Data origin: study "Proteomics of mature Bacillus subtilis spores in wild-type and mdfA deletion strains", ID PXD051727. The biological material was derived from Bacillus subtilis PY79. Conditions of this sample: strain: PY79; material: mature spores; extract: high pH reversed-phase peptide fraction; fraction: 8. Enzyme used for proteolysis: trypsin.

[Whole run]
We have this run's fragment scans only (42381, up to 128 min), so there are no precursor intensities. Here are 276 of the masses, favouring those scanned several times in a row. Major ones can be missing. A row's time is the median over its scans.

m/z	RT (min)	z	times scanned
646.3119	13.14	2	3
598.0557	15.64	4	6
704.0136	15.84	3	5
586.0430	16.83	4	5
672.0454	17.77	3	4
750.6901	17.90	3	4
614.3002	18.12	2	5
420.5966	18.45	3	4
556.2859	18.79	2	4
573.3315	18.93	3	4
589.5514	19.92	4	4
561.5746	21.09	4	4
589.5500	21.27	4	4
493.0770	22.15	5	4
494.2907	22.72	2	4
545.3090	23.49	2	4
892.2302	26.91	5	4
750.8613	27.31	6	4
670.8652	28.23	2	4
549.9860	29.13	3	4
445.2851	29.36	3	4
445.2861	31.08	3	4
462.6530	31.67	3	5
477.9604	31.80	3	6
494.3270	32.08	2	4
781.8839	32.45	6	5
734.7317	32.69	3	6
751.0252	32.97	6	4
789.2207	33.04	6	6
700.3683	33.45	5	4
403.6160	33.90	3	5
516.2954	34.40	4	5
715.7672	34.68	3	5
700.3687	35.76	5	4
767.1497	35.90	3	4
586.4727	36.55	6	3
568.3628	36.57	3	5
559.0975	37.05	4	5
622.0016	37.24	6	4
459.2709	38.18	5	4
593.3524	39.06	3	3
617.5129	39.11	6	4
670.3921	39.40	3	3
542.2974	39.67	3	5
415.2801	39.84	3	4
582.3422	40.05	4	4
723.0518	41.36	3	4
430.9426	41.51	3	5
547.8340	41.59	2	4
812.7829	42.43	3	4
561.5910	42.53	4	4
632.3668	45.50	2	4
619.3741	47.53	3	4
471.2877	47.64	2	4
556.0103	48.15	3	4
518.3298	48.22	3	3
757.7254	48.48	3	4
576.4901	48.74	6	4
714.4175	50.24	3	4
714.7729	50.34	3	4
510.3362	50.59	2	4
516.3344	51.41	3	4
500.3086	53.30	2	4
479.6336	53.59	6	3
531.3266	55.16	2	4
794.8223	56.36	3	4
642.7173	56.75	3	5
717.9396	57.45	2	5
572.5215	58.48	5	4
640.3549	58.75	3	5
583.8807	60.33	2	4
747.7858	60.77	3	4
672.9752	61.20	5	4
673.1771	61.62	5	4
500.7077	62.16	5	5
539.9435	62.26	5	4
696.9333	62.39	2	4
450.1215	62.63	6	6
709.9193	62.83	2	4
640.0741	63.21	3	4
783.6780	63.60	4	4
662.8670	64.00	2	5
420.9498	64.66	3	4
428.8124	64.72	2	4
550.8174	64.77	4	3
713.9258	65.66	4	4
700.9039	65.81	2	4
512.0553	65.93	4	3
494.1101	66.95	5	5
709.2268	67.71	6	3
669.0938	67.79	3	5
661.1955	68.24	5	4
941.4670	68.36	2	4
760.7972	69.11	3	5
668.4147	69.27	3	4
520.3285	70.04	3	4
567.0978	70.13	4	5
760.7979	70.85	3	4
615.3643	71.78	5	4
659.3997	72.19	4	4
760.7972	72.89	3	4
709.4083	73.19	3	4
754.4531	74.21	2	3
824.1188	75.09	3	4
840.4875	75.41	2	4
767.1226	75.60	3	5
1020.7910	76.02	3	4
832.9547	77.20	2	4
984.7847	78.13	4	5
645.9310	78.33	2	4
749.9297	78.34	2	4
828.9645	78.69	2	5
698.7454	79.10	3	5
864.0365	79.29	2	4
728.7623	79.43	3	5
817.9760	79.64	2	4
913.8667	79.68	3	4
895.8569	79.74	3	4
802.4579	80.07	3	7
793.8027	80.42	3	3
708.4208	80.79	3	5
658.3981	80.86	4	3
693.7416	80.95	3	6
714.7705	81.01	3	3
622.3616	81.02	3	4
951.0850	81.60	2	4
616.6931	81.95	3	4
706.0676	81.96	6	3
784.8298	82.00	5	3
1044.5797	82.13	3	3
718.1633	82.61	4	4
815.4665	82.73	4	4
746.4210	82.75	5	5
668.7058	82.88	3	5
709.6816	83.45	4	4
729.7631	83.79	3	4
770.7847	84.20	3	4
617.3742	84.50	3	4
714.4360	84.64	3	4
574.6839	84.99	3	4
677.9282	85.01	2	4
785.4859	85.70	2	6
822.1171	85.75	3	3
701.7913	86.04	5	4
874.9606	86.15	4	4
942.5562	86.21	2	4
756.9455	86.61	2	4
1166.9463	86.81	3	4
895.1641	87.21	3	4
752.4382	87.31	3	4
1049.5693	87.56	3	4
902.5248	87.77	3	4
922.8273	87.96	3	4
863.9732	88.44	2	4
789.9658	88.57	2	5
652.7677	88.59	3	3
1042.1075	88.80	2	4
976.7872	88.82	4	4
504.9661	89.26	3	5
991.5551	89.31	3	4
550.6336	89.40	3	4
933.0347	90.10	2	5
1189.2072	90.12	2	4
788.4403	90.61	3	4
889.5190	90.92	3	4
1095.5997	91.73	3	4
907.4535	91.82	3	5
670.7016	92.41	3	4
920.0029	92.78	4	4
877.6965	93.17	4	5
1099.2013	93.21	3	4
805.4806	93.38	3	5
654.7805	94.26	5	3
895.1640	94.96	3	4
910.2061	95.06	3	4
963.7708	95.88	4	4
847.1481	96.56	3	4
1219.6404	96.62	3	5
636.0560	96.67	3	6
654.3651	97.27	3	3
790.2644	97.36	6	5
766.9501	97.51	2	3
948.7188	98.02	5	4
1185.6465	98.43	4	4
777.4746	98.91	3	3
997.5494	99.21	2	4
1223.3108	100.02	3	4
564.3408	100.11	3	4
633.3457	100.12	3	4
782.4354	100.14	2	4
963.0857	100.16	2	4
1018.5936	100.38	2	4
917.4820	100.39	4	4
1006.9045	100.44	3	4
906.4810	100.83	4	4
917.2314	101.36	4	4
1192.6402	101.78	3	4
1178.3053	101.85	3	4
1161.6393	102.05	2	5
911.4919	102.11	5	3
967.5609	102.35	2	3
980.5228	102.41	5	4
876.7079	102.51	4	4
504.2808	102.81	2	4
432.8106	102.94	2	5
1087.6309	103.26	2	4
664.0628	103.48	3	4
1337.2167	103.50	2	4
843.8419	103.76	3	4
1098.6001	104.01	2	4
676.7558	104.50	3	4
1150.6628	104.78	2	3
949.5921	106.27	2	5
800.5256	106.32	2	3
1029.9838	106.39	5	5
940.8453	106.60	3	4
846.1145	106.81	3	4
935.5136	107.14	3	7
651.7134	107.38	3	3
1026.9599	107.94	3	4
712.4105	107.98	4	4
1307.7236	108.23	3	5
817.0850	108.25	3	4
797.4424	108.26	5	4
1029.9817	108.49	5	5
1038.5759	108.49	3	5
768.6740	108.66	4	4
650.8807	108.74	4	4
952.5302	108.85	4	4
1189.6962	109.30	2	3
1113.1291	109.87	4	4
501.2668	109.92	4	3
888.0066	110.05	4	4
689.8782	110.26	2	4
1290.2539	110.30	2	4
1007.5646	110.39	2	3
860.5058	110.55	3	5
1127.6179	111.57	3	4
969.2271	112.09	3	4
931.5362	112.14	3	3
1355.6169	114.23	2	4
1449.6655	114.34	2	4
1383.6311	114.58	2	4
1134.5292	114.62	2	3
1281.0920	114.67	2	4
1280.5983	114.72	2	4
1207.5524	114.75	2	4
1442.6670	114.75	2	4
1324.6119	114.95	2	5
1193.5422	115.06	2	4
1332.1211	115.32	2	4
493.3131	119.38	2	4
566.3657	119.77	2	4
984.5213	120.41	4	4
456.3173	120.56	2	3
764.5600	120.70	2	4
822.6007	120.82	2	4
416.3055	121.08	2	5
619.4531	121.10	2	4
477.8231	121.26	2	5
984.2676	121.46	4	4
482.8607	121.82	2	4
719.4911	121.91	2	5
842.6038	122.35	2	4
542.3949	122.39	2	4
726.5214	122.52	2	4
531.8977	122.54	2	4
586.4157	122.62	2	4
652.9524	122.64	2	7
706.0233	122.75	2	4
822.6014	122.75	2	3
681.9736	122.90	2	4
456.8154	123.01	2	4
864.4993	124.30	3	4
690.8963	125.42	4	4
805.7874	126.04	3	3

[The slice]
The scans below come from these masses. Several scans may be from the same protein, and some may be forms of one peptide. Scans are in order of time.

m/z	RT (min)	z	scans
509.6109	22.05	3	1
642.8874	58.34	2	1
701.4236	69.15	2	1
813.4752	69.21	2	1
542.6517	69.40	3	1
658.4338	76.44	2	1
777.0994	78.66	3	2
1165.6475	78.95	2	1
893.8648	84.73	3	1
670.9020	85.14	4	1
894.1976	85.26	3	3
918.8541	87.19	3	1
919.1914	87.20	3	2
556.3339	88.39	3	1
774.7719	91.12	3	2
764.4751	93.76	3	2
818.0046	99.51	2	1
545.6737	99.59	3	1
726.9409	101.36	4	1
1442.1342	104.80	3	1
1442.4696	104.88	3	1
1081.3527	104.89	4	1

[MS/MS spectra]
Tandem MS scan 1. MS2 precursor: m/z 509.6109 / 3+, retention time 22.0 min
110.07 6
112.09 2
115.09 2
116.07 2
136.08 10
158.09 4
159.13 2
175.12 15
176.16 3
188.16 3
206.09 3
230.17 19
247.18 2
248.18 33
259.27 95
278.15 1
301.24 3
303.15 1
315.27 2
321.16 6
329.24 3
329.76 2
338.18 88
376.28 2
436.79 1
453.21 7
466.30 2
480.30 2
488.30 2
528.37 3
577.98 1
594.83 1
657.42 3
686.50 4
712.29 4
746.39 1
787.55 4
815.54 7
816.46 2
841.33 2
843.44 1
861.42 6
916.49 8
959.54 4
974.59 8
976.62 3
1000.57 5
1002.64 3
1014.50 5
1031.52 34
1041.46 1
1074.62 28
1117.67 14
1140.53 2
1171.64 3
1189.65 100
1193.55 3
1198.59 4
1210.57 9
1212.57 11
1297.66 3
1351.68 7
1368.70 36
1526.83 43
Explained peaks: y(1) +R at 175.12; y(2) +Y at 338.18; y(3) +D at 453.21; y(6) +GSD at 712.29; y(7) +E at 841.33; y(8) +K[+229.1629] at 1198.59; b(1) +[+229.1629]-V at 329.24; b(2) +K[+229.1629] at 686.50; b(3) +E at 815.54; b(4)²⁺ +G at 436.79; b(5)²⁺ +S at 480.30; b(6) +D at 1074.62; b(7) +D at 1189.65; y(1)-NH3 at 158.09; y(2)-NH3 at 321.16; b(7)-H2O at 1171.64; a(1) at 301.24; a(3) at 787.55; parent at 1526.83; imm R-NH3 at 112.09; imm Y at 136.08; intact tag at 230.17
Sequence: [+229.1629]-VK[+229.1629]EGSDDYR (confidence 0.99)
Source protein: Aspartyl/glutamyl-tRNA(Asn/Gln) amidotransferase subunit B (gatB, O30509)

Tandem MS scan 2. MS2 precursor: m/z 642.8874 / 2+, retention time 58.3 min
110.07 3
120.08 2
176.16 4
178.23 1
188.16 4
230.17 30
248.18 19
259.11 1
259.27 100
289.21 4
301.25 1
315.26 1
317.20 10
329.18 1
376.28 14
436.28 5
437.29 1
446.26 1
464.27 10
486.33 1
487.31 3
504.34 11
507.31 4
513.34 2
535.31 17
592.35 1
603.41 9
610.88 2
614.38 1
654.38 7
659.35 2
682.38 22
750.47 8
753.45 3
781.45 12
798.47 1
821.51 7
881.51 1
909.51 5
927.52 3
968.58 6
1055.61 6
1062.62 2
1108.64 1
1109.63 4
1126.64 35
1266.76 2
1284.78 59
Explained peaks: y(1) +K[+229.1629] at 376.28; y(2) +Q at 504.34; y(3) +V at 603.41; y(4) +F at 750.47; y(5) +A at 821.51; y(6) +F at 968.58; b(1) +[+229.1629]-S at 317.20; b(2) +F at 464.27; b(3) +A at 535.31; b(4) +F at 682.38; b(5) +V at 781.45; b(6) +Q at 909.51; y(2)-H2O at 486.33; y(2)-NH3 at 487.31; b(2)-H2O at 446.26; a(1) at 289.21; a(2) at 436.28; a(3) at 507.31; a(4) at 654.38; a(5) at 753.45; a(6) at 881.51; parent at 1284.78; imm F at 120.08; intact tag at 230.17
Sequence: [+229.1629]-SFAFVQK[+229.1629] (confidence 0.99)
Source protein: Aspartyl/glutamyl-tRNA(Asn/Gln) amidotransferase subunit B (gatB, O30509)

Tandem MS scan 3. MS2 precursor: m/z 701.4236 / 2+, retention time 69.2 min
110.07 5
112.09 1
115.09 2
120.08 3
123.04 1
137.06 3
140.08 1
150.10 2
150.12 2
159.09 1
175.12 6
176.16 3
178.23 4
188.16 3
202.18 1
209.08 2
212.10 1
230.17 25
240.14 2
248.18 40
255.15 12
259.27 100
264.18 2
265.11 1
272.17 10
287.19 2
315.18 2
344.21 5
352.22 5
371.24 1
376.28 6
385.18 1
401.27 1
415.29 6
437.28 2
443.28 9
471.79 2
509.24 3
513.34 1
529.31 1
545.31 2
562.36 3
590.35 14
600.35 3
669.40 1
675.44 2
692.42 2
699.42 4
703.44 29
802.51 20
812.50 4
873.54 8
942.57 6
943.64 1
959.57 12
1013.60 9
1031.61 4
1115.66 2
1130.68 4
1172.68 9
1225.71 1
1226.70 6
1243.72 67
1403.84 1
Explained peaks: y(1) +R at 175.12; y(2) +P at 272.17; y(3) +V at 371.24; y(5) +SA at 529.31; y(6) +A at 600.35; y(7) +V at 699.42; y(8) +L at 812.50; y(9) +F at 959.57; y(11) +GV at 1115.66; b(1) +[+229.1629]-G at 287.19; b(2) +G at 344.21; b(3) +V at 443.28; b(4) +F at 590.35; b(5) +L at 703.44; b(6) +V at 802.51; b(7) +A at 873.54; b(9) +SA at 1031.61; b(10) +V at 1130.68; y(2)-NH3 at 255.15; b(8)-H2O at 942.57; b(9)-H2O at 1013.60; a(3) at 415.29; a(4) at 562.36; a(5) at 675.44; parent-H2O²⁺ at 692.42; imm R-NH3 at 112.09; imm F at 120.08; intact tag at 230.17
Sequence: [+229.1629]-GGVFLVASAVPR (confidence 0.99)
Source protein: Uncharacterized protein YetN (yetN, O06490)

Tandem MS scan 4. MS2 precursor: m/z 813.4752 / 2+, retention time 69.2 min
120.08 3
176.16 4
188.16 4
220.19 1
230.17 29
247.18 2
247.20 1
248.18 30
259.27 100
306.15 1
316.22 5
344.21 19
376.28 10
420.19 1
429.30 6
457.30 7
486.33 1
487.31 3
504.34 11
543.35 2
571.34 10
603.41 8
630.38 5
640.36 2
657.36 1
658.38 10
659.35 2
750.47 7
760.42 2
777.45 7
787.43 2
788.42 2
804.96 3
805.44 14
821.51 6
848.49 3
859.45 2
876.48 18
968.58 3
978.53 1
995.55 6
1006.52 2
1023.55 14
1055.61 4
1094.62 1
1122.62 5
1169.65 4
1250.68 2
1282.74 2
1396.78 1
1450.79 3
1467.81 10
Against scan 2, this peptide measures about 341.18 Da heavier. Recurring here: that scan's y(1), y(2), y(3), y(4), y(5) and y(6). Shifted by that mass: scan 2's b(1) to 658.38 (b(4) here), b(2) to 805.44 (b(5) here), b(3) to 876.48 (b(6) here), b(4) to 1023.55 (b(7) here), b(5) to 1122.62 (b(8) here).
Explained peaks: y(1) +K[+229.1629] at 376.28; y(2) +Q at 504.34; y(3) +V at 603.41; y(4) +F at 750.47; y(5) +A at 821.51; y(6) +F at 968.58; y(7) +S at 1055.61; y(8) +N at 1169.65; y(9) +L at 1282.74; b(1) +[+229.1629]-N at 344.21; b(2) +L at 457.30; b(3) +N at 571.34; b(4) +S at 658.38; b(5) +F at 805.44; b(6) +A at 876.48; b(7) +F at 1023.55; b(8) +V at 1122.62; b(9) +Q at 1250.68; y(2)-H2O at 486.33; y(2)-NH3 at 487.31; b(4)-H2O at 640.36; b(5)-H2O at 787.43; b(5)-NH3 at 788.42; b(6)-NH3 at 859.45; b(7)-NH3 at 1006.52; a(1) at 316.22; a(2) at 429.30; a(3) at 543.35; a(4) at 630.38; a(5) at 777.45; a(6) at 848.49; a(7) at 995.55; a(8) at 1094.62; parent-NH3²⁺ at 804.96; internal-SFA at 306.15; internal-NSFA at 420.19; imm F at 120.08; intact tag at 230.17
Sequence: [+229.1629]-NLNSFAFVQK[+229.1629] (confidence 0.99)
Source protein: Aspartyl/glutamyl-tRNA(Asn/Gln) amidotransferase subunit B (gatB, O30509)

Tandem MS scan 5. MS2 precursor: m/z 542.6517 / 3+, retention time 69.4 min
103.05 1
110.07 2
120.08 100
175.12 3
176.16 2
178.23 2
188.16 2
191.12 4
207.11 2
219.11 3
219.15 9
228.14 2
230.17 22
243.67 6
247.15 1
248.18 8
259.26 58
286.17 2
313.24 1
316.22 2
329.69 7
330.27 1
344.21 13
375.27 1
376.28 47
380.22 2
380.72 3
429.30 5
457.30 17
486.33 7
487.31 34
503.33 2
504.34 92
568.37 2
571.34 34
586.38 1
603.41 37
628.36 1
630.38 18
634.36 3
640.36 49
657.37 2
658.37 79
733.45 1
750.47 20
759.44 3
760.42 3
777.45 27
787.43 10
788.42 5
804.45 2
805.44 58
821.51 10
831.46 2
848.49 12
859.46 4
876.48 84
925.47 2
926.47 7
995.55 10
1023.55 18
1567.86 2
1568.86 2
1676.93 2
The same neutral mass as scan 4, at another charge and at about the same time. Shared peaks include that scan's b(5), b(6), b(7), y(1), y(2), y(3), y(4) and y(5).
Explained peaks: y(1) +K[+229.1629] at 376.28; y(2) +Q at 504.34; y(3) +V at 603.41; y(4) +F at 750.47; y(5) +A at 821.51; b(1) +[+229.1629]-N at 344.21; b(2) +L at 457.30; b(3) +N at 571.34; b(4) +S at 658.37; b(5) +F at 805.44; b(6) +A at 876.48; b(7) +F at 1023.55; y(2)-H2O at 486.33; y(2)-NH3 at 487.31; y(3)-NH3 at 586.38; y(4)-NH3 at 733.45; b(4)-H2O at 640.36; b(5)-H2O at 787.43; b(5)-NH3 at 788.42; b(6)-NH3 at 859.46; a(1) at 316.22; a(2) at 429.30; a(4) at 630.38; a(5) at 777.45; a(6) at 848.49; a(7) at 995.55; internal-FA-CO at 191.12; internal-FA at 219.11; internal-FV-CO at 219.15; internal-LN at 228.14; internal-FV at 247.15; imm F at 120.08; intact tag at 230.17
Sequence: [+229.1629]-NLNSFAFVQK[+229.1629] (confidence 0.99)
Source protein: Aspartyl/glutamyl-tRNA(Asn/Gln) amidotransferase subunit B (gatB, O30509)

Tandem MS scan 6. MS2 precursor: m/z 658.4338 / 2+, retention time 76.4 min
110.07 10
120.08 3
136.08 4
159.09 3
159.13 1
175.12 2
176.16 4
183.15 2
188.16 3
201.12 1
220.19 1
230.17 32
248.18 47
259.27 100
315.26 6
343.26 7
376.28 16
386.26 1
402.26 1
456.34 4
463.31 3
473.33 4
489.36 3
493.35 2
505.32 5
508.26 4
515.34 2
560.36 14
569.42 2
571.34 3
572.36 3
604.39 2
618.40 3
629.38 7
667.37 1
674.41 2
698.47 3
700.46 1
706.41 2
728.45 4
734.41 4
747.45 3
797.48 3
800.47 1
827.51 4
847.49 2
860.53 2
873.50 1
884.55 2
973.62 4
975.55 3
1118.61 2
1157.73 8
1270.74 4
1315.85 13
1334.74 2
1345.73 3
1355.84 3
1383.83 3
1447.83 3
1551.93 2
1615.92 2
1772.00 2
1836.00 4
Explained peaks: y(1) +K[+229.1629] at 376.28; y(2) +I at 489.36; y(3) +E at 618.40; y(4) +E at 747.45; y(5) +L at 860.53; y(6) +L at 973.62; b(1) +[+229.1629]-I at 343.26; b(2) +L at 456.34; b(3) +L at 569.42; b(4) +E at 698.47; b(5) +E at 827.51; a(1) at 315.26; intact tag at 230.17
Sequence: [+229.1629]-ILLEEIK[+229.1629] (confidence 0.70); alternatively [+229.1629]-LILEELK[+229.1629] (confidence 0.20)
Source protein: Aspartyl/glutamyl-tRNA(Asn/Gln) amidotransferase subunit B (gatB, O30509) (or a close relative)

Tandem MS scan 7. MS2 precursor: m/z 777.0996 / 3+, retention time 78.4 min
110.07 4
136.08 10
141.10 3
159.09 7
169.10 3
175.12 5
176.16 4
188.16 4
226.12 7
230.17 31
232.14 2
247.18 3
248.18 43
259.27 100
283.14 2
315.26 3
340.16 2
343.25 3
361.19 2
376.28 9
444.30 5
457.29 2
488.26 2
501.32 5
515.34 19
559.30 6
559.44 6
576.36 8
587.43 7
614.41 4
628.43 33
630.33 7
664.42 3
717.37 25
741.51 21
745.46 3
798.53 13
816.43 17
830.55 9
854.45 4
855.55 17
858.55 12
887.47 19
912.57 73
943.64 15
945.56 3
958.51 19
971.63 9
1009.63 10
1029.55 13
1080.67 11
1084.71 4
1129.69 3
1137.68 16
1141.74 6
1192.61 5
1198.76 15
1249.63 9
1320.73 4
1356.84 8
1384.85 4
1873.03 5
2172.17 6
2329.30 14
Explained peaks: y(1) +R at 175.12; y(2) +G at 232.14; y(4) +QQ at 488.26; y(5) +A at 559.30; y(6) +A at 630.33; y(7) +S at 717.37; y(8) +V at 816.43; y(9) +A at 887.47; y(10) +A at 958.51; y(11) +A at 1029.55; y(12) +Y at 1192.61; y(13) +G at 1249.63; b(2) +[+229.1629]-TL at 444.30; b(3) +A at 515.34; b(4) +I at 628.43; b(5) +I at 741.51; b(6) +G at 798.53; b(7) +G at 855.55; b(8) +G at 912.57; b(9) +P at 1009.63; b(10) +A at 1080.67; b(11) +G at 1137.68; parent at 2329.30; internal-PA-CO at 141.10; internal-PA at 169.10; internal-GPA at 226.12; internal-GGPA at 283.14; imm Y at 136.08; intact tag at 230.17
Sequence: [+229.1629]-TLAIIGGGPAGYAAAVSAAQQGR (confidence 0.99)
Source protein: Dihydrolipoyl dehydrogenase (acoL, O34324)

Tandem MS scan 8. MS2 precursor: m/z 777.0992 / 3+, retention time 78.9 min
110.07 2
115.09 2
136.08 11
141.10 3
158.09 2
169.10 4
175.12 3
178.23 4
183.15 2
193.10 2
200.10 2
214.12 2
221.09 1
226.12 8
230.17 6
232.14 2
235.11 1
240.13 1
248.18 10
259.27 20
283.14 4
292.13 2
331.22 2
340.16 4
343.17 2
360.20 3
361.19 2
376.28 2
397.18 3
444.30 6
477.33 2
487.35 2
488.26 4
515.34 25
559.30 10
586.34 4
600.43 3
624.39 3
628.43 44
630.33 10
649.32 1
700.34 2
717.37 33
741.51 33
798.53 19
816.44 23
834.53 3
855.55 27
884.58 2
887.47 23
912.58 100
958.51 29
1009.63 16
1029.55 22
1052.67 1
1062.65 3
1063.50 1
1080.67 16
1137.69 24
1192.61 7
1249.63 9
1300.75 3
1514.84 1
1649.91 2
The same precursor as scan 7. The peaks in common include that scan's y(6), y(7), y(8), y(9), y(10), y(11), y(12) and y(13).
Explained peaks: y(1) +R at 175.12; y(2) +G at 232.14; y(3) +Q at 360.20; y(4) +Q at 488.26; y(5) +A at 559.30; y(6) +A at 630.33; y(7) +S at 717.37; y(8) +V at 816.44; y(9) +A at 887.47; y(10) +A at 958.51; y(11) +A at 1029.55; y(12) +Y at 1192.61; y(13) +G at 1249.63; b(1) +[+229.1629]-T at 331.22; b(2) +L at 444.30; b(3) +A at 515.34; b(4) +I at 628.43; b(5) +I at 741.51; b(6) +G at 798.53; b(7) +G at 855.55; b(8) +G at 912.58; b(9) +P at 1009.63; b(10) +A at 1080.67; b(11) +G at 1137.69; b(12) +Y at 1300.75; y(1)-NH3 at 158.09; y(3)-NH3 at 343.17; y(7)-NH3 at 700.34; b(10)-H2O at 1062.65; a(3) at 487.35; a(4) at 600.43; a(8) at 884.58; a(10) at 1052.67; internal-PA-CO at 141.10; internal-PA at 169.10; internal-GY-CO at 193.10; internal-AQ at 200.10; internal-AAA at 214.12; internal-GY at 221.09; internal-GPA at 226.12; internal-YA at 235.11; internal-GGPA at 283.14; internal-AGY at 292.13; imm Y at 136.08; intact tag at 230.17
Sequence: [+229.1629]-TLAIIGGGPAGYAAAVSAAQQGR (confidence 0.99)
Source protein: Dihydrolipoyl dehydrogenase (acoL, O34324)

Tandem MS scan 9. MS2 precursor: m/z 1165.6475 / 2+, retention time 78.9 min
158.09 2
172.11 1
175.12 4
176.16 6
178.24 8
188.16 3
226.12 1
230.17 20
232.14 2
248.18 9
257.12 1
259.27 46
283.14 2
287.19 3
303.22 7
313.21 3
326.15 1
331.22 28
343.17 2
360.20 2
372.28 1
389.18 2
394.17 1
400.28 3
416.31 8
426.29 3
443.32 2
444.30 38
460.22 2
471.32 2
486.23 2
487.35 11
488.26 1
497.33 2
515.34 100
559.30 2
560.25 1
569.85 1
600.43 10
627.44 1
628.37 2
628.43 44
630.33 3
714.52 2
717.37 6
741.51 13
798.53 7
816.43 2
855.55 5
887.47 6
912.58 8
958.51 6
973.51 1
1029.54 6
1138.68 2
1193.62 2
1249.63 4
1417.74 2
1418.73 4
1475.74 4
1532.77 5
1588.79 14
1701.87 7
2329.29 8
Explained peaks: y(1) +R at 175.12; y(2) +G at 232.14; y(3) +Q at 360.20; y(4) +Q at 488.26; y(5) +A at 559.30; y(6) +A at 630.33; y(7) +S at 717.37; y(8) +V at 816.43; y(9) +A at 887.47; y(10) +A at 958.51; y(11) +A at 1029.54; y(13) +GY at 1249.63; y(18) at 1588.79; y(19) +I at 1701.87; b(1) +[+229.1629]-T at 331.22; b(2) +L at 444.30; b(3) +A at 515.34; b(4) +I at 628.43; b(5) +I at 741.51; b(6) +G at 798.53; b(7) +G at 855.55; b(8) +G at 912.58; y(1)-NH3 at 158.09; y(3)-NH3 at 343.17; b(2)-H2O at 426.29; b(3)-H2O at 497.33; a(1) at 303.22; a(2) at 416.31; a(3) at 487.35; a(4) at 600.43; parent at 2329.29; internal-GPA at 226.12; internal-QQ at 257.12; internal-GGPA at 283.14; internal-PAGY at 389.18; internal-PAGYA at 460.22; intact tag at 230.17
Sequence: [+229.1629]-TLAIIGGGPAGYAAAVSAAQQGR selected as M+1 (confidence 0.99)
Source protein: Dihydrolipoyl dehydrogenase (acoL, O34324)

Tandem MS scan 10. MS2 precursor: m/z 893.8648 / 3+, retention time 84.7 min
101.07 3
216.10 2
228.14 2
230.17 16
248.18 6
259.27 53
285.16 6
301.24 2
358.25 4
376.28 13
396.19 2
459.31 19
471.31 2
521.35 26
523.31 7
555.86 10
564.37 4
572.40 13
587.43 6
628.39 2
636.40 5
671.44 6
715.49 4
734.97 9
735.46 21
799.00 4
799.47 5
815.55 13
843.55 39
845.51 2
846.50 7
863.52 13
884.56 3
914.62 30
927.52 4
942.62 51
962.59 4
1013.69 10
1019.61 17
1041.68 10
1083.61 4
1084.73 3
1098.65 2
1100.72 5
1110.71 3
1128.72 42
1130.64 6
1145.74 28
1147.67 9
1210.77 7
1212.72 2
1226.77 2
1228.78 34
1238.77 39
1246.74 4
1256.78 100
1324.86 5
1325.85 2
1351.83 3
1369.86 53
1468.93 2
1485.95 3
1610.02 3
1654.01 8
Explained peaks: y(1) +K[+229.1629] at 376.28; y(2) +M[+15.9949] at 523.31; y(3) +L at 636.40; y(4) +Y at 799.47; y(5) +Q at 927.52; y(7) +GV at 1083.61; b(1) +[+229.1629]-K[+229.1629] at 587.43; b(2) +Q at 715.49; b(2)²⁺ at 358.25; b(3) +Q at 843.55; b(4) +V at 942.62; b(5) +V at 1041.68; b(5)²⁺ at 521.35; b(6) +S at 1128.72; b(7) +Q at 1256.78; b(8) +L at 1369.86; b(9) +V at 1468.93; b(9)²⁺ at 734.97; b(10)²⁺ +Q at 799.00; b(11) +G at 1654.01; y(2)-CH4SO at 459.31; y(3)-CH4SO at 572.40; y(4)-CH4SO at 735.46; y(5)-CH4SO at 863.52; y(6)-CH4SO at 962.59; y(7)-CH4SO at 1019.61; y(8)-CH4SO at 1147.67; y(9)-CH4SO at 1246.74; b(6)-H2O at 1110.71; b(6)-H2O²⁺ at 555.86; b(7)-H2O at 1238.77; a(3) at 815.55; a(4) at 914.62; a(5) at 1013.69; a(6) at 1100.72; a(7) at 1228.78; internal-SQ at 216.10; internal-QV at 228.14; internal-VQG at 285.16; imm Q at 101.07; intact tag at 230.17
Sequence: [+229.1629]-K[+229.1629]QQVVSQLVQGVQYLM[+15.9949]K[+229.1629] (confidence 0.99)
Source protein: Dihydrolipoyl dehydrogenase (acoL, O34324)

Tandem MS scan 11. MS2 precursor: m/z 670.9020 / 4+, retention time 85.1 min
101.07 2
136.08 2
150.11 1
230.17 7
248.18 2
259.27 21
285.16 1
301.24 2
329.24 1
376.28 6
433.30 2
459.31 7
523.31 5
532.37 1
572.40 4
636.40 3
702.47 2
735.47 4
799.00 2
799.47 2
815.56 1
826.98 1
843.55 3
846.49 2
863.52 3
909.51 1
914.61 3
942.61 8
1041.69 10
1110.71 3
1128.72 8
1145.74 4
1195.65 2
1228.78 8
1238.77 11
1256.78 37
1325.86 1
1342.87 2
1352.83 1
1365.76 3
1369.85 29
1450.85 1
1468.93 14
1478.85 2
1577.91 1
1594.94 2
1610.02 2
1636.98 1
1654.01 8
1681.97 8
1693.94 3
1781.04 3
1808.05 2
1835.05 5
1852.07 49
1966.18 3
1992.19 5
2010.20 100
Explained peaks: y(1) +K[+229.1629] at 376.28; y(2) +M[+15.9949] at 523.31; y(3) +L at 636.40; y(4) +Y at 799.47; b(3) +[+229.1629]-K[+229.1629]QQ at 843.55; b(4) +V at 942.61; b(5) +V at 1041.69; b(6) +S at 1128.72; b(7) +Q at 1256.78; b(8) +L at 1369.85; b(9) +V at 1468.93; b(10)²⁺ +Q at 799.00; b(11) +G at 1654.01; y(2)-CH4SO at 459.31; y(3)-CH4SO at 572.40; y(4)-CH4SO at 735.47; y(5)-CH4SO at 863.52; b(6)-H2O at 1110.71; b(7)-H2O at 1238.77; b(8)-NH3 at 1352.83; b(11)-NH3 at 1636.98; a(3) at 815.56; a(7) at 1228.78; internal-VQG at 285.16; imm Q at 101.07; imm Y at 136.08; intact tag at 230.17
Sequence: [+229.1629]-K[+229.1629]QQVVSQLVQGVQYLM[+15.9949]K[+229.1629] selected as M+1 (confidence 0.99)
Source protein: Dihydrolipoyl dehydrogenase (acoL, O34324)

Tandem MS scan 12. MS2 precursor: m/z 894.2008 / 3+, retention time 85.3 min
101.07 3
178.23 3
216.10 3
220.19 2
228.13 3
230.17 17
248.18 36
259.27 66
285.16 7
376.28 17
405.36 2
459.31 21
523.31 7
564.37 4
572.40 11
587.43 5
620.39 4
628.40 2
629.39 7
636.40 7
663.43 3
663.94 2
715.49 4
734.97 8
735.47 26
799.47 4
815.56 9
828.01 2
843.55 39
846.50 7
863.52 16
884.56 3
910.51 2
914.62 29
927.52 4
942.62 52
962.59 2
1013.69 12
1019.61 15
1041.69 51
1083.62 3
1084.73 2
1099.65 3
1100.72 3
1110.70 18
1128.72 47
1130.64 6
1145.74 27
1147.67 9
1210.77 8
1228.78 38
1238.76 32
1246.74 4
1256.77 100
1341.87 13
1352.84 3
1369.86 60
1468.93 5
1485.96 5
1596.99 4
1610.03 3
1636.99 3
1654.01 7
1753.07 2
Explained peaks: y(1) +K[+229.1629] at 376.28; y(2) +M[+15.9949] at 523.31; y(3) +L at 636.40; y(4) +Y at 799.47; y(5) +Q at 927.52; y(7) +GV at 1083.62; b(1) +[+229.1629]-K[+229.1629] at 587.43; b(2) +Q at 715.49; b(3) +Q at 843.55; b(4) +V at 942.62; b(5) +V at 1041.69; b(6) +S at 1128.72; b(7) +Q at 1256.77; b(8) +L at 1369.86; b(9) +V at 1468.93; b(9)²⁺ at 734.97; b(10) +Q at 1596.99; b(11) +G at 1654.01; b(12) +V at 1753.07; y(2)-CH4SO at 459.31; y(3)-CH4SO at 572.40; y(4)-CH4SO at 735.47; y(5)-CH4SO at 863.52; y(6)-CH4SO at 962.59; y(7)-CH4SO at 1019.61; y(8)-CH4SO at 1147.67; y(9)-CH4SO at 1246.74; y(14)-NH3²⁺ at 910.51; b(6)-H2O at 1110.70; b(7)-H2O at 1238.76; b(8)-NH3 at 1352.84; b(11)-NH3 at 1636.99; a(3) at 815.56; a(4) at 914.62; a(5) at 1013.69; a(6) at 1100.72; a(7) at 1228.78; a(8) at 1341.87; internal-SQ at 216.10; internal-QV at 228.13; internal-VQG at 285.16; imm Q at 101.07; intact tag at 230.17
Sequence: [+229.1629]-K[+229.1629]QQVVSQLVQGVQYLM[+15.9949]K[+229.1629] selected as M+1 (confidence 0.99)
Source protein: Dihydrolipoyl dehydrogenase (acoL, O34324)

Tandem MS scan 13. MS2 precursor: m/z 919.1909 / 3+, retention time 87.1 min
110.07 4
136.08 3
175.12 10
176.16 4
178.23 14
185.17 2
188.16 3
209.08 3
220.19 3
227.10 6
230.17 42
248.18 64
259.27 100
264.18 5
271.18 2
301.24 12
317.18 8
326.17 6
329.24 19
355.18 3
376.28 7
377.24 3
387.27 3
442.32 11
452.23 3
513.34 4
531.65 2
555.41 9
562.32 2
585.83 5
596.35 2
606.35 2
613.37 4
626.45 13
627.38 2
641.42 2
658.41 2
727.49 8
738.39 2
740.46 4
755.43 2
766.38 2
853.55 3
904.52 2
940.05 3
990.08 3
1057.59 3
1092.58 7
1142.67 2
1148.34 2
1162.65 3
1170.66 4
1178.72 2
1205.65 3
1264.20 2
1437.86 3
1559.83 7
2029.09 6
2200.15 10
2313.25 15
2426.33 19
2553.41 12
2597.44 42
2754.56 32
Explained peaks: y(1) +R at 175.12; y(3) +VL at 387.27; y(5) +PE at 613.37; y(9) at 1092.58; y(10) +L at 1205.65; y(13) +PAW at 1559.83; y(20) at 2200.15; y(21) +L at 2313.25; y(22) +I at 2426.33; b(1) +[+229.1629]-V at 329.24; b(2) +I at 442.32; b(3) +L at 555.41; b(4) +A at 626.45; b(5) +T at 727.49; b(17)²⁺ at 990.08; y(2)-NH3 at 271.18; y(5)-NH3 at 596.35; b(10)-NH3 at 1178.72; a(1) at 301.24; parent at 2754.56; internal-PEV at 326.17; internal-PAW at 355.18; imm Y at 136.08; intact tag at 230.17
Sequence: [+229.1629]-VILATPSGARPAWLSQTYPEVLR selected as M+1 (confidence 0.99)
Source protein: Beta-galactosidase GanA (ganA, O07012)

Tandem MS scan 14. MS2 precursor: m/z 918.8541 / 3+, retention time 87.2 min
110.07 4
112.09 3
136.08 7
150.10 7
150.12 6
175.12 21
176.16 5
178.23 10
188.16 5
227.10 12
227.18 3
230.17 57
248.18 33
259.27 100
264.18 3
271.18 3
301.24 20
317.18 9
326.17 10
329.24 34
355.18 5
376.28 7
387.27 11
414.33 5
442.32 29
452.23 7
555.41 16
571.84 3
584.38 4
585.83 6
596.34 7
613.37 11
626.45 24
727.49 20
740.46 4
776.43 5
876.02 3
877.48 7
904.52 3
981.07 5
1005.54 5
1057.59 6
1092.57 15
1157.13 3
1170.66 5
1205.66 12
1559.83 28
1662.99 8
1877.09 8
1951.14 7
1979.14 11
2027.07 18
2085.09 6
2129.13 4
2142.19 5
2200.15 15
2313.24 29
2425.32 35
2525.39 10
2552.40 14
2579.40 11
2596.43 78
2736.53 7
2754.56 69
Explained peaks: y(1) +R at 175.12; y(3) +VL at 387.27; y(5) +PE at 613.37; y(6) +Y at 776.43; y(7) +T at 877.48; y(8) +Q at 1005.54; y(9) +S at 1092.57; y(10) +L at 1205.66; y(13) +PAW at 1559.83; y(19) at 2129.13; y(20) +A at 2200.15; y(21) +L at 2313.24; y(21)²⁺ at 1157.13; b(1) +[+229.1629]-V at 329.24; b(2) +I at 442.32; b(3) +L at 555.41; b(4) +A at 626.45; b(5) +T at 727.49; b(14) at 1662.99; b(17) +SQT at 1979.14; b(18) +Y at 2142.19; y(2)-NH3 at 271.18; y(5)-NH3 at 596.34; b(17)-H2O²⁺ at 981.07; a(1) at 301.24; a(2) at 414.33; a(17) at 1951.14; parent at 2754.56; internal-PEV at 326.17; internal-PAW at 355.18; imm R-NH3 at 112.09; imm Y at 136.08; intact tag at 230.17
Sequence: [+229.1629]-VILATPSGARPAWLSQTYPEVLR (confidence 0.99)
Source protein: Beta-galactosidase GanA (ganA, O07012)

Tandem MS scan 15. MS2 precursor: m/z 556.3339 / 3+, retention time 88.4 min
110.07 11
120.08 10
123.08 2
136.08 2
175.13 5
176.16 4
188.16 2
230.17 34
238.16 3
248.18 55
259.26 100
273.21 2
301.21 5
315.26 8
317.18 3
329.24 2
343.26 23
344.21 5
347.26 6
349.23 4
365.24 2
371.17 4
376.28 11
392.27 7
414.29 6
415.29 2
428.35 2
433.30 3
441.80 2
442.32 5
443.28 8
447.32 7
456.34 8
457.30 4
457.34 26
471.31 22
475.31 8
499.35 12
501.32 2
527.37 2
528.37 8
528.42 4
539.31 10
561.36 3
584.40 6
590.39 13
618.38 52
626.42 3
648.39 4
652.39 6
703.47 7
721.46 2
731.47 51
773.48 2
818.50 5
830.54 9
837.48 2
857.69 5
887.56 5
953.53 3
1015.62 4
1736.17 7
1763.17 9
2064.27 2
Explained peaks: y(1) +K[+229.1629] at 376.28; y(2) +M[+31.9898] at 539.31; y(3) +I at 652.39; y(5) +GQ at 837.48; b(1) +[+229.1629]-A at 301.21; b(2) +I at 414.29; b(3) +G at 471.31; b(4) +F at 618.38; b(5) +L at 731.47; b(6) +V at 830.54; b(7) +G at 887.56; b(8) +Q at 1015.62; a(1) at 273.21; a(4) at 590.39; a(5) at 703.47; imm F at 120.08; intact tag at 230.17
Sequence: [+229.1629]-AIGFLVGQIM[+31.9898]K[+229.1629] (confidence 0.90)
Source protein: Aspartyl/glutamyl-tRNA(Asn/Gln) amidotransferase subunit B (gatB, O30509)

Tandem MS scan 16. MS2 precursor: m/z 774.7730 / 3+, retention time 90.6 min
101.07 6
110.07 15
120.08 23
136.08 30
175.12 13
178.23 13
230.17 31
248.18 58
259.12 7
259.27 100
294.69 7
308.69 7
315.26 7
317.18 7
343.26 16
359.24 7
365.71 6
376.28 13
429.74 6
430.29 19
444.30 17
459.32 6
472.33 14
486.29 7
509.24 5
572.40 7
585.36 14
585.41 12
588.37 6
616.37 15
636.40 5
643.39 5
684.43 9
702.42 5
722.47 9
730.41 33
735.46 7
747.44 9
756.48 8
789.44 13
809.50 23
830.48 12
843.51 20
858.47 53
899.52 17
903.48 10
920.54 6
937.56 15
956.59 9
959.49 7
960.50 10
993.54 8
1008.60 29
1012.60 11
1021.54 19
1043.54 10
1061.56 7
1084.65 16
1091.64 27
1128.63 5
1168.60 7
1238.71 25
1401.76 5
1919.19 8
Compared with scan 10, this peptide measures about 357.28 Da lighter. Recurring here: scan 10's y(1) and y(3). Shifted by that mass: that scan's b(7) to 899.52 (b(6) here), b(8) to 1012.60 (b(7) here).
Explained peaks: y(1) +K[+229.1629] at 376.28; y(3) +LM[+15.9949] at 636.40; b(2) +[+229.1629]-QQ at 486.29; b(3) +V at 585.36; b(4) +V at 684.43; b(6) +SQ at 899.52; b(7) +L at 1012.60; y(2)-CH4SO at 459.32; y(3)-CH4SO at 572.40; y(4)-CH4SO at 735.46; imm Q at 101.07; imm Y at 136.08; intact tag at 230.17
Sequence: [+229.1629]-QQVVSQLVQGVQYLM[+15.9949]K[+229.1629] (confidence 0.90)
Source protein: Dihydrolipoyl dehydrogenase (acoL, O34324)
Likely co-fragmented peptide: [+229.1629]-ISWNQYFM[+15.9949]AQSHLLALR, charge 3, m/z 775.08; its peaks: y(1) at 175.12; y(3) at 359.24; b(2) at 430.29; y(4) at 472.33; y(5) at 585.41; b(3) at 616.37; y(6) at 722.47; b(4) at 730.41; y(7) at 809.50; b(5) at 858.47; y(8) at 937.56; y(9) at 1008.60; b(6) at 1021.54; b(7) at 1168.60

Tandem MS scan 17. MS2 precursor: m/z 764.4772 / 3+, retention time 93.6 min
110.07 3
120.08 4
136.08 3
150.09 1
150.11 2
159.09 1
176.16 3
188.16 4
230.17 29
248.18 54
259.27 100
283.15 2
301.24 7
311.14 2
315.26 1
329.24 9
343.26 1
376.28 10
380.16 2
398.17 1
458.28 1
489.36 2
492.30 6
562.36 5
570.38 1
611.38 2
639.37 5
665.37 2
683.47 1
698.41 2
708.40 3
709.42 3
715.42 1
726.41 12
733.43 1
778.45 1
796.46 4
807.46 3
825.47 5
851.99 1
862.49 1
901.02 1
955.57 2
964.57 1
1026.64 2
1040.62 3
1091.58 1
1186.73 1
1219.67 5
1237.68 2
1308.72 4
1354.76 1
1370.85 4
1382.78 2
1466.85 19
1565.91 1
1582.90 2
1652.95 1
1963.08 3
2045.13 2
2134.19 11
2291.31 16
Explained peaks: -
Sequence: no confident match

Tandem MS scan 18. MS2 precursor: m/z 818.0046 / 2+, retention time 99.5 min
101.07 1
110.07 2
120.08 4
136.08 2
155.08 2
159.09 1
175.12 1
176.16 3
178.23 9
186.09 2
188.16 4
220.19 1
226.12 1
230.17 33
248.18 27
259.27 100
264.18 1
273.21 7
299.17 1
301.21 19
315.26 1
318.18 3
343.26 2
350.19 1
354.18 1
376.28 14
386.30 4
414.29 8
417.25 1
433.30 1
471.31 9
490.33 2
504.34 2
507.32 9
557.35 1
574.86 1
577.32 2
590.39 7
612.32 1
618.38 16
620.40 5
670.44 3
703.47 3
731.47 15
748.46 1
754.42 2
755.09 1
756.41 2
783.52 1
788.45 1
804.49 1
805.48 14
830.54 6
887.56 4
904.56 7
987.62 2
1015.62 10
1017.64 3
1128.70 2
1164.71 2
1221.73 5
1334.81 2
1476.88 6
Against scan 15, this peptide measures about 31.99 Da lighter. The peaks in common include scan 15's b(2), b(3), b(4), b(5), b(6), b(7), b(8) and y(1). Shifted by that mass: that scan's y(2) to 507.32, y(3) to 620.40, y(5) to 805.48.
Explained peaks: y(1) +K[+229.1629] at 376.28; y(2) +M at 507.32; y(3) +I at 620.40; y(4) +Q at 748.46; y(5) +G at 805.48; y(7) +LV at 1017.64; y(8) +F at 1164.71; y(9) +G at 1221.73; y(10) +I at 1334.81; b(1) +[+229.1629]-A at 301.21; b(2) +I at 414.29; b(3) +G at 471.31; b(4) +F at 618.38; b(5) +L at 731.47; b(6) +V at 830.54; b(7) +G at 887.56; b(8) +Q at 1015.62; b(9) +I at 1128.70; a(1) at 273.21; a(2) at 386.30; a(4) at 590.39; a(5) at 703.47; a(8) at 987.62; internal-GQ at 186.09; internal-GQI at 299.17; internal-IGF at 318.18; internal-GFLV at 417.25; imm Q at 101.07; imm F at 120.08; intact tag at 230.17
Sequence: [+229.1629]-AIGFLVGQIMK[+229.1629] (confidence 0.99)
Source protein: Aspartyl/glutamyl-tRNA(Asn/Gln) amidotransferase subunit B (gatB, O30509)

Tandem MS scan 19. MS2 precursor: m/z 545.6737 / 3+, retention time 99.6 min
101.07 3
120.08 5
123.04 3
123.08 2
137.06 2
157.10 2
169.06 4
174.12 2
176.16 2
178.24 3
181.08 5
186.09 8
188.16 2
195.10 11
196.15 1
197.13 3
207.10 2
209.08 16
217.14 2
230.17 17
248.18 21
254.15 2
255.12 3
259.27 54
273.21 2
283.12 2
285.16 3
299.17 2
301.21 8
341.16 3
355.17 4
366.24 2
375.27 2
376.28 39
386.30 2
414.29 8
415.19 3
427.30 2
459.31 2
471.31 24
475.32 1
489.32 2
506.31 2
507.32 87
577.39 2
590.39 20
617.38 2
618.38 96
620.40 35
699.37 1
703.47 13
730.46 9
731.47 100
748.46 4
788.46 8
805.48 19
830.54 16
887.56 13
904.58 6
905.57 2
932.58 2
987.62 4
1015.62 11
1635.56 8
The same neutral mass as scan 18, at another charge and at about the same time. Shared peaks include scan 18's b(6), b(7), b(8), y(1), y(2), y(3), y(4) and y(5).
Explained peaks: y(1) +K[+229.1629] at 376.28; y(2) +M at 507.32; y(3) +I at 620.40; y(4) +Q at 748.46; y(5) +G at 805.48; b(1) +[+229.1629]-A at 301.21; b(2) +I at 414.29; b(3) +G at 471.31; b(4) +F at 618.38; b(5) +L at 731.47; b(6) +V at 830.54; b(7) +G at 887.56; b(8) +Q at 1015.62; y(5)-NH3 at 788.46; a(1) at 273.21; a(2) at 386.30; a(4) at 590.39; a(5) at 703.47; a(8) at 987.62; internal-VG at 157.10; internal-GQ at 186.09; internal-VGQ at 285.16; internal-GQI at 299.17; imm Q at 101.07; imm F at 120.08; intact tag at 230.17
Sequence: [+229.1629]-AIGFLVGQIMK[+229.1629] (confidence 0.99)
Source protein: Aspartyl/glutamyl-tRNA(Asn/Gln) amidotransferase subunit B (gatB, O30509)

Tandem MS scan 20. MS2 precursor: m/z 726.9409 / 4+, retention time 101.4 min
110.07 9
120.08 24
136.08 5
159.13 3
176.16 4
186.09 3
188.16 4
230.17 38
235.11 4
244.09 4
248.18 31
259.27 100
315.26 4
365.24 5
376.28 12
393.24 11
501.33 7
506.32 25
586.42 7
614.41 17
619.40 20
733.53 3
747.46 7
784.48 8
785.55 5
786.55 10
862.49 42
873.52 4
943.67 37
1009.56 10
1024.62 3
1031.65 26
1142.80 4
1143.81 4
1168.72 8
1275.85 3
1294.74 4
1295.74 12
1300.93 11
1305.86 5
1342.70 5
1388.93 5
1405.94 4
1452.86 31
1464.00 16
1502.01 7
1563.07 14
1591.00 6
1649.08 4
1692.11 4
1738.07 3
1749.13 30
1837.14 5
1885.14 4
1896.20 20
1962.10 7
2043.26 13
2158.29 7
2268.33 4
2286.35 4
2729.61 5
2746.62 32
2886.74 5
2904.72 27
Explained peaks: y(1) +K[+229.1629] at 376.28; y(2) +K[+229.1629] at 733.53; y(4) +PL at 943.67; y(5) +K[+229.1629] at 1300.93; y(6) +Y at 1464.00; y(7) +V at 1563.07; y(8) +E at 1692.11; y(9) +G at 1749.13; y(10) +F at 1896.20; y(11) +F at 2043.26; y(12) +D at 2158.29; y(13) +Q at 2286.35; b(1) +[+229.1629]-Y at 393.24; b(2) +L at 506.32; b(3) +I at 619.40; b(4) +Q at 747.46; b(5) +D at 862.49; b(6) +F at 1009.56; b(9) +FGE at 1342.70; b(12) +VYK[+229.1629] at 1962.10; y(13)-H2O at 2268.33; a(1) at 365.24; internal-QD at 244.09; imm F at 120.08; imm Y at 136.08; intact tag at 230.17
Sequence: [+229.1629]-YLIQDFFGEVYK[+229.1629]PLK[+229.1629]K[+229.1629] (confidence 0.99)
Source protein: Peptide transporter CstA (cstA, P94532)

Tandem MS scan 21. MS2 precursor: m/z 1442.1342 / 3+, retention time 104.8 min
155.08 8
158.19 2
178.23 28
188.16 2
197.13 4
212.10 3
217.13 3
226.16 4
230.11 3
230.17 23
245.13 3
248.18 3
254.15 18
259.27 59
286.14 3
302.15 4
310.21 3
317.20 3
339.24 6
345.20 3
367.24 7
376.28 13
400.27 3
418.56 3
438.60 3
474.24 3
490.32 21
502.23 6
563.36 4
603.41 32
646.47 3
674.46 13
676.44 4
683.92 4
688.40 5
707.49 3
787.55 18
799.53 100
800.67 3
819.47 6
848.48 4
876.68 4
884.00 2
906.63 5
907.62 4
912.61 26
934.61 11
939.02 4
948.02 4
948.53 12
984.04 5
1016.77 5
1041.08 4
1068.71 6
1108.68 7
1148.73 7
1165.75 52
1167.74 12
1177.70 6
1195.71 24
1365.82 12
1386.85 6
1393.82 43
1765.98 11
Explained peaks: y(1) +K[+229.1629] at 376.28; y(2) +N at 490.32; y(3) +L at 603.41; y(5) +PV at 799.53; y(5)²⁺ at 400.27; y(6) +L at 912.61; y(8) +GV at 1068.71; y(9) +P at 1165.75; b(1) +[+229.1629]-S at 317.20; b(2) +K[+229.1629] at 674.46; b(3) +I at 787.55; b(4) +F at 934.61; b(6) +SS at 1108.68; b(7) +S at 1195.71; b(9) +PT at 1393.82; b(11)²⁺ +PF at 819.47; b(13) +GA at 1765.98; b(14)²⁺ +E at 948.02; y(9)-NH3 at 1148.73; b(7)-H2O at 1177.70; b(9)-H2O²⁺ at 688.40; b(14)-H2O²⁺ at 939.02; a(2) at 646.47; a(9) at 1365.82; internal-PG at 155.08; internal-PV at 197.13; internal-TQ-H2O at 212.10; internal-PF-CO at 217.13; internal-TQ at 230.11; internal-PF at 245.13; internal-PGV at 254.15; internal-SPT at 286.14; internal-PFG at 302.15; internal-VLP at 310.21; internal-PGVL at 367.24; internal-PFGAE at 502.23; internal-PGVLPV at 563.36; intact tag at 230.17; b(14)²⁺ 13C at 948.53
Sequence: [+229.1629]-SK[+229.1629]IFSSSPTPFGAEANTQTSVIDLGYPGVLPVLNK[+229.1629] selected as M+2 (confidence 0.75); alternatively [+229.1629]-SK[+229.1629]IFSSSPTPFGAEAN[+0.9840]TQTSVIDLGYPGVLPVLNK[+229.1629] selected as M+1 (confidence 0.15); alternatively [+229.1629]-SK[+229.1629]IFSSSPTPFGAEANTQ[+0.9840]TSVIDLGYPGVLPVLNK[+229.1629] selected as M+1 (confidence 0.05)
Source protein: Aspartyl/glutamyl-tRNA(Asn/Gln) amidotransferase subunit B (gatB, O30509)

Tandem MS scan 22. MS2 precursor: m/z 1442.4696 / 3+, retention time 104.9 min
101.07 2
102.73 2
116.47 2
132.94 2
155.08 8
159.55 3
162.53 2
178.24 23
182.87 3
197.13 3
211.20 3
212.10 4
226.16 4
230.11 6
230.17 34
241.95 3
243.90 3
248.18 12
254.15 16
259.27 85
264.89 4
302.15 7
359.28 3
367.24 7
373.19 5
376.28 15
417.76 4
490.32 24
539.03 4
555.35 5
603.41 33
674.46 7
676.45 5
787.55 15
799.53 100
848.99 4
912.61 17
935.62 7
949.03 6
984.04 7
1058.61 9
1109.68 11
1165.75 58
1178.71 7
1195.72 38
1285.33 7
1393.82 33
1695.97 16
Explained peaks: y(1) +K[+229.1629] at 376.28; y(2) +N at 490.32; y(3) +L at 603.41; y(5) +PV at 799.53; y(6) +L at 912.61; y(9) +PGV at 1165.75; b(2) +[+229.1629]-SK[+229.1629] at 674.46; b(3) +I at 787.55; b(7) at 1195.72; b(9) +PT at 1393.82; internal-PG at 155.08; internal-PV at 197.13; internal-TQ-H2O at 212.10; internal-TQ at 230.11; internal-PGV at 254.15; internal-PFG at 302.15; internal-PGVL at 367.24; internal-PFGA at 373.19; imm Q at 101.07; intact tag at 230.17
Sequence: [+229.1629]-SK[+229.1629]IFSSSPTPFGAEANTQTSVIDLGYPGVLPVLNK[+229.1629] selected as M+3 (confidence 0.75); alternatively [+229.1629]-SK[+229.1629]IFSSSPTPFGAEAN[+0.9840]TQTSVIDLGYPGVLPVLNK[+229.1629] selected as M+2 (confidence 0.10); alternatively something unlisted (confidence 0.15)
Source protein: Aspartyl/glutamyl-tRNA(Asn/Gln) amidotransferase subunit B (gatB, O30509)

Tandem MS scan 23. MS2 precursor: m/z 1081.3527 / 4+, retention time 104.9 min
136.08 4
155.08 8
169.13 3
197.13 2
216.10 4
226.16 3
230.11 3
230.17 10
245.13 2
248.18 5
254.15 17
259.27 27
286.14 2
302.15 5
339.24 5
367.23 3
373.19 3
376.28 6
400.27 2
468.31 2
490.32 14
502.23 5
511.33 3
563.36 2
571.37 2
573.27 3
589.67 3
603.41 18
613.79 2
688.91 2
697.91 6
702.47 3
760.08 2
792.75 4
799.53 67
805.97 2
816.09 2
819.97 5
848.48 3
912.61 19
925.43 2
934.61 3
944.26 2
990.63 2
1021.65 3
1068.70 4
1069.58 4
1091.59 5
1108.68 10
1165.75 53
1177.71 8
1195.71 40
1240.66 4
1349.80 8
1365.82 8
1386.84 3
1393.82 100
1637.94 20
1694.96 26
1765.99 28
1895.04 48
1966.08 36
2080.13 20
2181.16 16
Explained peaks: y(1) +K[+229.1629] at 376.28; y(2) +N at 490.32; y(3) +L at 603.41; y(4) +V at 702.47; y(5) +P at 799.53; y(5)²⁺ at 400.27; y(6) +L at 912.61; y(8) +GV at 1068.70; y(9) +P at 1165.75; b(4) at 934.61; b(5) +S at 1021.65; b(5)²⁺ at 511.33; b(6) +S at 1108.68; b(7) +S at 1195.71; b(9) +PT at 1393.82; b(11) +PF at 1637.94; b(12) +G at 1694.96; b(13) +A at 1765.99; b(14) +E at 1895.04; b(15) +A at 1966.08; b(16) +N at 2080.13; b(17) +T at 2181.16; b(7)-H2O at 1177.71; a(9) at 1365.82; internal-PG at 155.08; internal-PV-CO at 169.13; internal-PV at 197.13; internal-NT at 216.10; internal-TQ at 230.11; internal-PF at 245.13; internal-PGV at 254.15; internal-SPT at 286.14; internal-PFG at 302.15; internal-PGVL at 367.23; internal-PFGA at 373.19; internal-PFGAE at 502.23; internal-PGVLPV at 563.36; internal-PFGAEA at 573.27; imm Y at 136.08; intact tag at 230.17
Sequence: [+229.1629]-SK[+229.1629]IFSSSPTPFGAEANTQTSVIDLGYPGVLPVLNK[+229.1629] (confidence 0.99)
Source protein: Aspartyl/glutamyl-tRNA(Asn/Gln) amidotransferase subunit B (gatB, O30509)

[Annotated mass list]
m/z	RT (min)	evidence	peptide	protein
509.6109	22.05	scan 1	[+229.1629]-VK[+229.1629]EGSDDYR	gatB
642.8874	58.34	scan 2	[+229.1629]-SFAFVQK[+229.1629]	gatB
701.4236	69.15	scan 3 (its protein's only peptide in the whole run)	[+229.1629]-GGVFLVASAVPR	yetN (rests on one peptide)
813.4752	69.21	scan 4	[+229.1629]-NLNSFAFVQK[+229.1629]	gatB
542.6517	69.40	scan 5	[+229.1629]-NLNSFAFVQK[+229.1629]	gatB
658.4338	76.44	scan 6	[+229.1629]-ILLEEIK[+229.1629] (I or L uncertain)	gatB (or a close relative)
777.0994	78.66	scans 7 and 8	[+229.1629]-TLAIIGGGPAGYAAAVSAAQQGR	acoL
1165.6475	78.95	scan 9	[+229.1629]-TLAIIGGGPAGYAAAVSAAQQGR selected as M+1	acoL
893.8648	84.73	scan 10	[+229.1629]-K[+229.1629]QQVVSQLVQGVQYLM[+15.9949]K[+229.1629]	acoL
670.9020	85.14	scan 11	[+229.1629]-K[+229.1629]QQVVSQLVQGVQYLM[+15.9949]K[+229.1629] selected as M+1	acoL
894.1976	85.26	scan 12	[+229.1629]-K[+229.1629]QQVVSQLVQGVQYLM[+15.9949]K[+229.1629] selected as M+1	acoL
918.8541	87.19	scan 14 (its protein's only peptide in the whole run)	[+229.1629]-VILATPSGARPAWLSQTYPEVLR	ganA (rests on one peptide)
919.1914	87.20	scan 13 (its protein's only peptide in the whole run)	[+229.1629]-VILATPSGARPAWLSQTYPEVLR selected as M+1	ganA (rests on one peptide)
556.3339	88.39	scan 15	[+229.1629]-AIGFLVGQIM[+31.9898]K[+229.1629]	gatB
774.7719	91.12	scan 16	[+229.1629]-QQVVSQLVQGVQYLM[+15.9949]K[+229.1629]	acoL
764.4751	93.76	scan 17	no label	-
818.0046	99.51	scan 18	[+229.1629]-AIGFLVGQIMK[+229.1629]	gatB
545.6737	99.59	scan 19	[+229.1629]-AIGFLVGQIMK[+229.1629]	gatB
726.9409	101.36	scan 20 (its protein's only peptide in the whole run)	[+229.1629]-YLIQDFFGEVYK[+229.1629]PLK[+229.1629]K[+229.1629]	cstA (rests on one peptide)
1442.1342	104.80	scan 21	[+229.1629]-SK[+229.1629]IFSSSPTPFGAEANTQTSVIDLGYPGVLPVLNK[+229.1629] selected as M+2 (uncertain)	gatB
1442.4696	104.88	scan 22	[+229.1629]-SK[+229.1629]IFSSSPTPFGAEANTQTSVIDLGYPGVLPVLNK[+229.1629] selected as M+3 (uncertain)	gatB
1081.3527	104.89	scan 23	[+229.1629]-SK[+229.1629]IFSSSPTPFGAEANTQTSVIDLGYPGVLPVLNK[+229.1629]	gatB

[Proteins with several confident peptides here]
- Scans 1, 2, 4, 5, 6, 15, 18, 19, 21, 22 and 23: 6 peptides of Aspartyl/glutamyl-tRNA(Asn/Gln) amidotransferase subunit B (gatB, O30509). These scans cover residues 19-53, 214-223, 261-269, 444-454 and 468-474 of its 476 residues. 1 of the peptides could also come from a close relative.
- Scans 7, 8, 9, 10, 11, 12 and 16: 3 peptides of Dihydrolipoyl dehydrogenase (acoL, O34324). These scans cover residues 2-24 and 85-101 of its 458 residues.